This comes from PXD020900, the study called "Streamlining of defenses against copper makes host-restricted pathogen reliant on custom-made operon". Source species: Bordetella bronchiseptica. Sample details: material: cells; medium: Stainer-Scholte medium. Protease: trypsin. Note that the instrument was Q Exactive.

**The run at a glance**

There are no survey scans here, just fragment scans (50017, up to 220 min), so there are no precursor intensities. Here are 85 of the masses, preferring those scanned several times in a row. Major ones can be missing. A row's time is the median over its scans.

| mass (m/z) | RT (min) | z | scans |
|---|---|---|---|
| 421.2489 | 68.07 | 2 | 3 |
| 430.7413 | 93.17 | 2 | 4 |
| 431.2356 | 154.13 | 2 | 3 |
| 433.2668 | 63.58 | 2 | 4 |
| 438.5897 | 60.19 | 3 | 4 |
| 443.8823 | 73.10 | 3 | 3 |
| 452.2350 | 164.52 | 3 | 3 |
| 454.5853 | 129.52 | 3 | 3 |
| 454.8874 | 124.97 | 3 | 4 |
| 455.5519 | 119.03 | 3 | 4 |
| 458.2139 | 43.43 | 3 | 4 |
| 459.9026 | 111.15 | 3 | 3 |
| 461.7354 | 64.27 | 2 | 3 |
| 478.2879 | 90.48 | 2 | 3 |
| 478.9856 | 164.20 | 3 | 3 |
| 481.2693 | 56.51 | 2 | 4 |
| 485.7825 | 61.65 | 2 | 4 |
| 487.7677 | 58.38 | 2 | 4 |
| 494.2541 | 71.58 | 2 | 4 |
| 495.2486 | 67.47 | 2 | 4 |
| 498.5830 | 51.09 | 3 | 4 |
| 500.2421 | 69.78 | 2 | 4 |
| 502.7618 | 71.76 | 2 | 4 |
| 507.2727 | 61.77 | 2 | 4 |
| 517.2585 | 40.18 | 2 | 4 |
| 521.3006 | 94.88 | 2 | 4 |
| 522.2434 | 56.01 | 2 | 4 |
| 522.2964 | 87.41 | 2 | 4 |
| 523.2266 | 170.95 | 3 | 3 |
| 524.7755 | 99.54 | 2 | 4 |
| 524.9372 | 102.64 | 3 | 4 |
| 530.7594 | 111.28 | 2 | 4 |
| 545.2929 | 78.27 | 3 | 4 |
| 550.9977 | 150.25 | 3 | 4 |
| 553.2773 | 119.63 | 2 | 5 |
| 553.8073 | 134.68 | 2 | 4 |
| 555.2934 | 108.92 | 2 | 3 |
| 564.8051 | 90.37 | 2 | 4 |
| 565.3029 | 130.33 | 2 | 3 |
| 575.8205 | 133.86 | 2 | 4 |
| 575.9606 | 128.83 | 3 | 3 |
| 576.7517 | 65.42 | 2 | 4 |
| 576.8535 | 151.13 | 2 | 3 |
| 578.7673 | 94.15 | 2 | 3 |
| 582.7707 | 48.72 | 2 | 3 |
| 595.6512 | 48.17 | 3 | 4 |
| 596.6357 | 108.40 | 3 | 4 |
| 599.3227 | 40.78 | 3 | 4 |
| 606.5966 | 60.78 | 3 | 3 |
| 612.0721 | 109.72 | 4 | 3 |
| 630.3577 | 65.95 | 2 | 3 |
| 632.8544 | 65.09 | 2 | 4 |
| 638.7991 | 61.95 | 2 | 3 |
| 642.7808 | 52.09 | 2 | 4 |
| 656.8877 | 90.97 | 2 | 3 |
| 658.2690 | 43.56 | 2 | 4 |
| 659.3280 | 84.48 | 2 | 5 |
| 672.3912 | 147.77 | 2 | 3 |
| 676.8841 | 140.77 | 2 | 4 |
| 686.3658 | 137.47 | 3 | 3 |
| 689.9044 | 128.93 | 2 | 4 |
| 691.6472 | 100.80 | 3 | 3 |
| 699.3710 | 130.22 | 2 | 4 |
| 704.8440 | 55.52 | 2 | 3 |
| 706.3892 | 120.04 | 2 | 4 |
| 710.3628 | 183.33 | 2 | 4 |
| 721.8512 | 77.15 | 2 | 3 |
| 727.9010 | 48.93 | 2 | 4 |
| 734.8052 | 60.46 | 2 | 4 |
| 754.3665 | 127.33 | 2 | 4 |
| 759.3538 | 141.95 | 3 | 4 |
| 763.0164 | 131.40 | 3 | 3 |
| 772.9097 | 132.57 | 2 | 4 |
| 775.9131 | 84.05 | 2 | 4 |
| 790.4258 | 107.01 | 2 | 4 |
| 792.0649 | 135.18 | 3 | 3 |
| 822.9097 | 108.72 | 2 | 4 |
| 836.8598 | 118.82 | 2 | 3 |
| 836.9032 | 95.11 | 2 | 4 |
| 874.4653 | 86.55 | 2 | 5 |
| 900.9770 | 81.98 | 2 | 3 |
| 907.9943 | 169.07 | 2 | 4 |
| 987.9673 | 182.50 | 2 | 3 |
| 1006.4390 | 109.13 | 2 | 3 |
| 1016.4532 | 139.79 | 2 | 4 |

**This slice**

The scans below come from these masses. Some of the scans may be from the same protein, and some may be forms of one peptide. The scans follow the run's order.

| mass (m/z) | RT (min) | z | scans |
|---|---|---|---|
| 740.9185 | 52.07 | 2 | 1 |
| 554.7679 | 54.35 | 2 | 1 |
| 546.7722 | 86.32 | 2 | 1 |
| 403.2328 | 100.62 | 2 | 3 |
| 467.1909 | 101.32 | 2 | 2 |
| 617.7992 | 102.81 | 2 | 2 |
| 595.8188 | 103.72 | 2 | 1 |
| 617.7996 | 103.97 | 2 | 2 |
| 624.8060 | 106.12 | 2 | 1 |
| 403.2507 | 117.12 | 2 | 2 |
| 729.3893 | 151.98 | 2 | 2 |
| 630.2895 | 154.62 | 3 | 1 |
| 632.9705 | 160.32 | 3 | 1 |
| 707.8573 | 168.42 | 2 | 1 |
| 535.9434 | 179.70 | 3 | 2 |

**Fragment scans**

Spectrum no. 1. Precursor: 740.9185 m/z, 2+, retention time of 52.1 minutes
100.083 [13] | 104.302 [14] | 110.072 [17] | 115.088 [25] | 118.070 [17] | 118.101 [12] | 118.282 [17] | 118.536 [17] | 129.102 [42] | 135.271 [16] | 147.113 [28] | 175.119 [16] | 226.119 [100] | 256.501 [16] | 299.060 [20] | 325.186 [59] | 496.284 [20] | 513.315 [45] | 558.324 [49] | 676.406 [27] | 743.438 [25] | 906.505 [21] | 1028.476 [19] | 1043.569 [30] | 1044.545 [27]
First choice: no peptide assigned

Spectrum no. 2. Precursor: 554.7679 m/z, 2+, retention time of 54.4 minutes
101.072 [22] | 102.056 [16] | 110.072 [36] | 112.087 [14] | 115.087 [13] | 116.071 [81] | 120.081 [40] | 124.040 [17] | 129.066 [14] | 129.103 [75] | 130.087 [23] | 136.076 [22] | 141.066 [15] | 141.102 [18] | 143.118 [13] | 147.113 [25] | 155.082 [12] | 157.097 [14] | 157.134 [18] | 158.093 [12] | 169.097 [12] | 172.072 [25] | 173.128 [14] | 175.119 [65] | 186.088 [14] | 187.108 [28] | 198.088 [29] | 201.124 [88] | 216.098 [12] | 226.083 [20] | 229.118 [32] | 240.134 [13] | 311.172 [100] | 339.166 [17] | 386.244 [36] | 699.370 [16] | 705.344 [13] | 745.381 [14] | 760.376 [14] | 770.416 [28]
First choice: DLAGAAGM(+15.99)TSAK (prob. 60%)
From: Transcriptional regulator, IclR family, C-terminal domain protein (L490_0708, A0ABR4RHN4), if the peptide is right
Fragment annotation:
- 201.124: a2
- 129.103: y1-18
- 229.118: b2
- 147.113: y1
- 130.087: y1-17
- 339.166: b4-18
- 745.381: y9-64

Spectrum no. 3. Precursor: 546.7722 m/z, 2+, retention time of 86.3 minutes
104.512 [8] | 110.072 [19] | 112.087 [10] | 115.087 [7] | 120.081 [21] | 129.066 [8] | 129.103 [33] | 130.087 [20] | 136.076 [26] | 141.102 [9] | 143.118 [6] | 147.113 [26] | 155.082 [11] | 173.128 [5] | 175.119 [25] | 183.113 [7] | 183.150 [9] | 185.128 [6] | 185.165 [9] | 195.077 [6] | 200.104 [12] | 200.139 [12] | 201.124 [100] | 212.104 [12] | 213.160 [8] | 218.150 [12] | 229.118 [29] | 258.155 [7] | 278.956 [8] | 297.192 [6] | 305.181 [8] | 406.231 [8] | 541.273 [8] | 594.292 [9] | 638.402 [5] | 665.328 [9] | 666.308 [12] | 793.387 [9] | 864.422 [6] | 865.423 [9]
First choice: DLAGAAGMTSAK (prob. 99%)
From: Transcriptional regulator, IclR family, C-terminal domain protein (L490_0708, A0ABR4RHN4)
Fragment annotation:
- 201.124: a2
- 129.103: y1-18
- 229.118: b2
- 147.113: y1
- 130.087: y1-17
- 200.139: y2-18
- 200.104: AGA internal
- 218.150: y2
- 793.387: y9
- 594.292: y6
- 665.328: y7
- 406.231: y4
- 305.181: y3
- 129.066: AG internal
- 185.128: LA internal
- 864.422: y10

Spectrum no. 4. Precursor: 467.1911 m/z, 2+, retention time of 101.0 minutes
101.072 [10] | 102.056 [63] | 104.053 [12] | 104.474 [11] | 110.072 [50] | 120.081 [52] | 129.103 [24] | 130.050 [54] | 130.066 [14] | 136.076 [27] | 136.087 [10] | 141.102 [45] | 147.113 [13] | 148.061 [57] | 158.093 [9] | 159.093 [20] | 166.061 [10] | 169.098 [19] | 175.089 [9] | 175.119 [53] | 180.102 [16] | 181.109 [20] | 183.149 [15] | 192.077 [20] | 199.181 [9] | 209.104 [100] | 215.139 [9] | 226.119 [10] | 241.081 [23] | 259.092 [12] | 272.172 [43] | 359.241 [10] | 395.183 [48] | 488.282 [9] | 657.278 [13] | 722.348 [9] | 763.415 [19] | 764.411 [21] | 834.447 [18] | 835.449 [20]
First choice: AHWFDEE (prob. 95%)
From: Transcription termination/antitermination protein NusA (nusA, A0ABR4RBE2)
Fragment annotation:
- 209.104: b2
- 102.056: imm E
- 148.061: y1
- 130.050: y1-18
- 120.081: imm F
- 110.072: imm H
- 395.183: b3
- 159.093: imm W
- 181.109: a2
- 657.278: b5
- 259.092: y2-18

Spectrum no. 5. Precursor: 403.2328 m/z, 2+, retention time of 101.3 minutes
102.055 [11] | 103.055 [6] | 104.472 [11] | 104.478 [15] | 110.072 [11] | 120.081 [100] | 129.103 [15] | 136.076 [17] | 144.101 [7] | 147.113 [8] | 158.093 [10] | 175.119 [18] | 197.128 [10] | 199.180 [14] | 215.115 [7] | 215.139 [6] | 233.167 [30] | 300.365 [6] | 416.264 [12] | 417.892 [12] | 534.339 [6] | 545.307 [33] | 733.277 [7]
First choice: no peptide assigned

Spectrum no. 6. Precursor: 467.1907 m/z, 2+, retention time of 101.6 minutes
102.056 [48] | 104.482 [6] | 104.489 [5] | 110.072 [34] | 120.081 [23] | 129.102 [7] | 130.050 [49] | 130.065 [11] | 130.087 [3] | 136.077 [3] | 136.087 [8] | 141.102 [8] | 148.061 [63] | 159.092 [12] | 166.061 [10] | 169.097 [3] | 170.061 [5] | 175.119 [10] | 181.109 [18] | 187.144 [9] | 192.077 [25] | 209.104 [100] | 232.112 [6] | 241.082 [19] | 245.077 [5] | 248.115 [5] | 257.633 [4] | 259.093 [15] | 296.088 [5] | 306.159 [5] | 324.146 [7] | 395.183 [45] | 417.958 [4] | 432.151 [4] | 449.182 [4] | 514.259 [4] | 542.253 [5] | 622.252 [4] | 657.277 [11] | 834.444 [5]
Same precursor as scan 4. Recurring here: that scan's b2, b3, b5 and y1.
First choice: AHWFDEE (prob. 98%)
From: Transcription termination/antitermination protein NusA (nusA, A0ABR4RBE2)
Fragment annotation:
- 209.104: b2
- 148.061: y1
- 130.050: y1-18
- 102.056: imm E
- 395.183: b3
- 110.072: imm H
- 120.081: imm F
- 181.109: a2
- 259.093: y2-18
- 159.092: imm W
- 657.277: b5
- 324.146: HW internal
- 245.077: DE internal
- 542.253: b4
- 449.182: WFD internal
- 514.259: a4

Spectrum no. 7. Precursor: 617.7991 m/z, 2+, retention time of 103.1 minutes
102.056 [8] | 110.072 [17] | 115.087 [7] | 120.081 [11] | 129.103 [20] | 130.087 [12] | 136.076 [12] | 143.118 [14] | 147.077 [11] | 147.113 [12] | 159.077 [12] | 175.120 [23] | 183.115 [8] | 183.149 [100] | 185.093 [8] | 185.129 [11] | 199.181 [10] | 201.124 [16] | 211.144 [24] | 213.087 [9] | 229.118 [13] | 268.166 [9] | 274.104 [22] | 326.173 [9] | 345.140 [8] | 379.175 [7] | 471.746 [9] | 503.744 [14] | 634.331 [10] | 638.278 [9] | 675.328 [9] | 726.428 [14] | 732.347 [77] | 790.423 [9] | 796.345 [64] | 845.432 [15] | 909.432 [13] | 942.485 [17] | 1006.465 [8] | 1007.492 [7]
First choice: IDPIGTC(+57.02)VGM(+15.99)R (prob. 99%)
From: Transcription termination/antitermination protein NusA (nusA, A0ABR4RBE2)
Fragment annotation:
- 732.347: y7-64
- 796.345: y7
- 175.120: y1
- 942.485: y9-64
- 201.124: a2
- 845.432: y8-64
- 503.744: y9^2
- 229.118: b2
- 909.432: y8
- 268.166: PIG internal
- 326.173: b3
- 675.328: y6-64
- 638.278: y5
- 471.746: y9-64^2
- 1006.465: y9
- 379.175: y3

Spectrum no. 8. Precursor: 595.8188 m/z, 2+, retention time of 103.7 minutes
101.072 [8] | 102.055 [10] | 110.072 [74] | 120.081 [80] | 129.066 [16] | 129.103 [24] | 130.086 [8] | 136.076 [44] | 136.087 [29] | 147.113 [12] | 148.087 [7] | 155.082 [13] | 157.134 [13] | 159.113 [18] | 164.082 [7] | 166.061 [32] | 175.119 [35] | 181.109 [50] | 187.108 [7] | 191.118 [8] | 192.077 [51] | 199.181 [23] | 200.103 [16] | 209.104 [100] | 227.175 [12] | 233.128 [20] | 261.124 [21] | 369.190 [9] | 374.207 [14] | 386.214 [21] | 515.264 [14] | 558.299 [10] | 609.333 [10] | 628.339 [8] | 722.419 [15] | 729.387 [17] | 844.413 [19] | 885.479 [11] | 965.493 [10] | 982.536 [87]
First choice: AHPYLVSFTR (prob. 99%)
From: Transcriptional regulator, IclR family, C-terminal domain protein (L490_0708, A0ABR4RHN4)
Fragment annotation:
- 209.104: b2
- 982.536: y8
- 120.081: imm F
- 110.072: imm H
- 181.109: a2
- 136.076: imm Y
- 175.119: y1
- 261.124: PY internal
- 233.128: PY-28 internal
- 159.113: VS-28 internal
- 722.419: y6
- 374.207: PYL internal
- 885.479: y7
- 609.333: y5
- 187.108: VS internal
Likely co-fragmented peptide: AGAFDTIEPNR/2 at m/z 595.79, with b2 129.066, b3 200.103, y3 386.214, y5 628.339, y6 729.387, y7 844.413

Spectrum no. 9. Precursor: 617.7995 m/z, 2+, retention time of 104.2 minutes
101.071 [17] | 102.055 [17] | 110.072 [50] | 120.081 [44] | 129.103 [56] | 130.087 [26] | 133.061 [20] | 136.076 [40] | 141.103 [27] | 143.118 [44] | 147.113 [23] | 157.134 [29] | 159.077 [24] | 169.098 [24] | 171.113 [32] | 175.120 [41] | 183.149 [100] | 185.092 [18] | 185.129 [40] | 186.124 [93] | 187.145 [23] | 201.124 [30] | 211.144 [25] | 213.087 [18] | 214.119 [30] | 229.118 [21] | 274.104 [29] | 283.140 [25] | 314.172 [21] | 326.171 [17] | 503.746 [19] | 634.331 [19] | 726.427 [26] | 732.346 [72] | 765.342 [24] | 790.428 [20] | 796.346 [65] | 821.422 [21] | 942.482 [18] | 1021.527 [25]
Same precursor as scan 7. Shared peaks include scan 7's b2, b3, y1, y7 and y9^2.
First choice: IDPIGTC(+57.02)VGM(+15.99)R (prob. 90%)
From: Transcription termination/antitermination protein NusA (nusA, A0ABR4RBE2)
Fragment annotation:
- 732.346: y7-64
- 796.346: y7
- 175.120: y1
- 201.124: a2
- 229.118: b2
- 503.746: y9^2
- 942.482: y9-64
- 326.171: b3

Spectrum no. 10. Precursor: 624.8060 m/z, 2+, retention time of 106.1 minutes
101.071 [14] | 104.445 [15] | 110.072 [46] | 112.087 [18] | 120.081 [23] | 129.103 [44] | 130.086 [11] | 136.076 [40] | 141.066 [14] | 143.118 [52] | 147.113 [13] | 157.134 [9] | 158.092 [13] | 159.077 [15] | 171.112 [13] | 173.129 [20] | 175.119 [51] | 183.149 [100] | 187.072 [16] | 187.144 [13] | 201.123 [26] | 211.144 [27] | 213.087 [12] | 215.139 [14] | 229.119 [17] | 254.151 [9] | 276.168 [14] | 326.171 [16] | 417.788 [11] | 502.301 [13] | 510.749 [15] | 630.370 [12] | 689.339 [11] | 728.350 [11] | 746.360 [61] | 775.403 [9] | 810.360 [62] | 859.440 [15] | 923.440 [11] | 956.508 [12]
First choice: IDPIGTC(+71.04)VGM(+15.99)R (prob. 35%)
From: Transcription termination/antitermination protein NusA (nusA, A0ABR4RBE2), if the peptide is right
Fragment annotation:
- 810.360: y7
- 746.360: y7-64
- 175.119: y1
- 201.123: a2
- 112.087: imm R-17
- 229.119: b2
- 326.171: b3
- 510.749: y9^2
- 859.440: y8-64
- 158.092: y1-17
- 689.339: y6-64
- 923.440: y8

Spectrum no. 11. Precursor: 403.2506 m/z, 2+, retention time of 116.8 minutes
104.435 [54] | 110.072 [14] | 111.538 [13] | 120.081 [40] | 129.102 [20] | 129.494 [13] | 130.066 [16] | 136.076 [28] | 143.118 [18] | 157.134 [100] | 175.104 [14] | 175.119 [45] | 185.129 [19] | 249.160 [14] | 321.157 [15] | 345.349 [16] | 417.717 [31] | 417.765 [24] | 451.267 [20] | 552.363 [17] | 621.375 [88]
First choice: ALGILYR (prob. 95%)
From: Enoyl-CoA hydratase/isomerase family protein (L490_4542, A0ABR4RKW3)
Fragment annotation:
- 157.134: a2
- 621.375: y5
- 175.119: y1
- 136.076: imm Y
- 451.267: y3
- 185.129: b2
- 321.157: y2-17

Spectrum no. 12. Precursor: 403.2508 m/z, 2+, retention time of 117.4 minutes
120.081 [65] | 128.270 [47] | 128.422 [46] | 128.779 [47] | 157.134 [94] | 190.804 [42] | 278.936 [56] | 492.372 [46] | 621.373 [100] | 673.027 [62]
First choice: ALGILYR (prob. 60%)
From: Enoyl-CoA hydratase/isomerase family protein (L490_4542, A0ABR4RKW3), if the peptide is right
Fragment annotation:
- 621.373: y5
- 157.134: a2

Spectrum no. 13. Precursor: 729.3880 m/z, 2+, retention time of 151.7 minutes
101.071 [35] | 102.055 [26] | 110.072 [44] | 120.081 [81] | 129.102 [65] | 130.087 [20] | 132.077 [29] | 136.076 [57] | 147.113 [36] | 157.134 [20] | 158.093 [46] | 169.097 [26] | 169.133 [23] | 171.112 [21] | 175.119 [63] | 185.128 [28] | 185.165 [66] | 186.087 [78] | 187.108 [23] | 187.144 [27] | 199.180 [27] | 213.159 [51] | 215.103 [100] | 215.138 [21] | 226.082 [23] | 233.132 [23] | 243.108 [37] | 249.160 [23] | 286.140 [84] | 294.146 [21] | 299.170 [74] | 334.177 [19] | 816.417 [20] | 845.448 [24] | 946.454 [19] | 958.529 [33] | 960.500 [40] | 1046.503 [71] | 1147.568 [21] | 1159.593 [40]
First choice: NALLTEAIAQEER (prob. 90%)
From: Transcription termination/antitermination protein NusA (nusA, A0ABR4RBE2)
Fragment annotation:
- 186.087: b2
- 299.170: b3
- 1046.503: y9
- 175.119: y1
- 158.093: a2
- 1159.593: y10
- 101.071: imm Q
- 102.055: imm E
- 816.417: y7

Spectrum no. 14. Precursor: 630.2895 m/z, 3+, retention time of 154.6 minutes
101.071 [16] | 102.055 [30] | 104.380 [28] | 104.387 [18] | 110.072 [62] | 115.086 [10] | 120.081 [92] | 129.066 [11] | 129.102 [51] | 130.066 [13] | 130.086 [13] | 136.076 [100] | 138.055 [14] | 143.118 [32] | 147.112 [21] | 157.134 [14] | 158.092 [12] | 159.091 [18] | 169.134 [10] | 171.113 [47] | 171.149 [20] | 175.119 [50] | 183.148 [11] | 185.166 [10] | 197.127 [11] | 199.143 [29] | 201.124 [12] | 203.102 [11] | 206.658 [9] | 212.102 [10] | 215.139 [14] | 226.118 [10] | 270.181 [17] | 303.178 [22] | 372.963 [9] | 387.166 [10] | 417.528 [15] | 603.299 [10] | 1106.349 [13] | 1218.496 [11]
First choice: unknown

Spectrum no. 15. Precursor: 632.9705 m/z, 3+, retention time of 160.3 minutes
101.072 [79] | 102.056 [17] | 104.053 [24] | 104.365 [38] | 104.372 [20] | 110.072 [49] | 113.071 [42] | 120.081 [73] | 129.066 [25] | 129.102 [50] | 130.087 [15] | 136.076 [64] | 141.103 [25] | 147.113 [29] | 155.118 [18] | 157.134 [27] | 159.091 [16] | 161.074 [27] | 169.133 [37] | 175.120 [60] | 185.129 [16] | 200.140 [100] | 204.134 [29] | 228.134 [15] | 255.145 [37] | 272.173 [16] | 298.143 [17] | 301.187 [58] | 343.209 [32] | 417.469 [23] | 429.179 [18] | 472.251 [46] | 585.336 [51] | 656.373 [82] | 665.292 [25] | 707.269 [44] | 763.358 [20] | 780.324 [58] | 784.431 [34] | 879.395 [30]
First choice: no peptide assigned

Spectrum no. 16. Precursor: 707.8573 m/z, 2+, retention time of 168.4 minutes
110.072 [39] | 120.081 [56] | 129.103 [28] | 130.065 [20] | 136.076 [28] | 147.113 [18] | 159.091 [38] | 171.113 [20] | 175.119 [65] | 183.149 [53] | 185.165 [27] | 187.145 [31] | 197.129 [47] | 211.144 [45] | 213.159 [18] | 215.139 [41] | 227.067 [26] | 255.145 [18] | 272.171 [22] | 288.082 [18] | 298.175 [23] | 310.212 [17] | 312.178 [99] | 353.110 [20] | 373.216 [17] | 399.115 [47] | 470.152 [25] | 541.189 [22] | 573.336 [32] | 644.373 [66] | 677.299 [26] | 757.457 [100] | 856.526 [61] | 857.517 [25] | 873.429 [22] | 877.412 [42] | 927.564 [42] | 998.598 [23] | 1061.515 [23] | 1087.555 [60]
First choice: EDGDAAVIASLTPR (prob. 90%)
From: Transcriptional regulator, IclR family, C-terminal domain protein (L490_0708, A0ABR4RHN4)
Fragment annotation:
- 757.457: y7
- 644.373: y6
- 175.119: y1
- 856.526: y8
- 399.115: b4-18
- 927.564: y9
- 573.336: y5
- 227.067: b2-18
- 470.152: b5-18
- 998.598: y10
- 272.171: y2
- 541.189: b6-18
- 288.082: DGD internal
- 255.145: y2-17
- 373.216: y3

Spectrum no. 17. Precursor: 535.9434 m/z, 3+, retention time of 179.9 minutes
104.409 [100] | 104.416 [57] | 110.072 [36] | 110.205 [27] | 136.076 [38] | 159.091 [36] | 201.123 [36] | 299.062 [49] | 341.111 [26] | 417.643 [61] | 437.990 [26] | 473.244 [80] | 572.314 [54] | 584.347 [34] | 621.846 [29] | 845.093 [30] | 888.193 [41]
First choice: M(+15.99)SEVVSAQWLRQR (prob. 50%)
From: Rhodanese-like protein (L490_0296, A0ABR4R835), if the peptide is right
Fragment annotation:
- 572.314: y9^2
- 159.091: imm W
- 621.846: y10^2

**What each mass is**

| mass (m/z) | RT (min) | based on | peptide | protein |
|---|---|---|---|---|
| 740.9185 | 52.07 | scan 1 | unknown | - |
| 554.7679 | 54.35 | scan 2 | DLAGAAGM(+15.99)TSAK (uncertain) | Transcriptional regulator, IclR family, C-terminal domain protein (A0ABR4RHN4), if the peptide is right |
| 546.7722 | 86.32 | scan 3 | DLAGAAGMTSAK | Transcriptional regulator, IclR family, C-terminal domain protein (A0ABR4RHN4) |
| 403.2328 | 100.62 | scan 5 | unknown | - |
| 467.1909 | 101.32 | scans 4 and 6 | AHWFDEE | nusA |
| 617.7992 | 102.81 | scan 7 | IDPIGTC(+57.02)VGM(+15.99)R | nusA |
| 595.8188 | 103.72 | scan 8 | AHPYLVSFTR | Transcriptional regulator, IclR family, C-terminal domain protein (A0ABR4RHN4) |
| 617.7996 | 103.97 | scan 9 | IDPIGTC(+57.02)VGM(+15.99)R | nusA |
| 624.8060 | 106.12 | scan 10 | IDPIGTC(+71.04)VGM(+15.99)R (only a guess) | nusA, if the peptide is right |
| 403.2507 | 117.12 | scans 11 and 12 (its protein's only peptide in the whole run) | ALGILYR | Enoyl-CoA hydratase/isomerase family protein (A0ABR4RKW3) (rests on one peptide) |
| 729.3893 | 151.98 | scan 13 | NALLTEAIAQEER | nusA |
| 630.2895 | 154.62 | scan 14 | unknown | - |
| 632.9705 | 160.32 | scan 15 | unknown | - |
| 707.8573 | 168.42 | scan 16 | EDGDAAVIASLTPR | Transcriptional regulator, IclR family, C-terminal domain protein (A0ABR4RHN4) |
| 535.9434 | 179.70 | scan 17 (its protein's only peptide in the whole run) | M(+15.99)SEVVSAQWLRQR (only a guess) | Rhodanese-like protein (A0ABR4R835), if the peptide is right (rests on one peptide) |

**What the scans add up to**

- Scans 3, 8 and 16: 3 peptides of Transcriptional regulator, IclR family, C-terminal domain protein (L490_0708, A0ABR4RHN4). These scans cover residues 46-67 and 177-190 of its 275 residues. Scan 2 may belong here too.
- Scans 4, 6, 7, 9 and 13: 3 peptides of Transcription termination/antitermination protein NusA (nusA, A0ABR4RBE2). These scans cover residues 247-257, 414-426 and 486-492 of its 492 residues. Scan 10 may belong here too.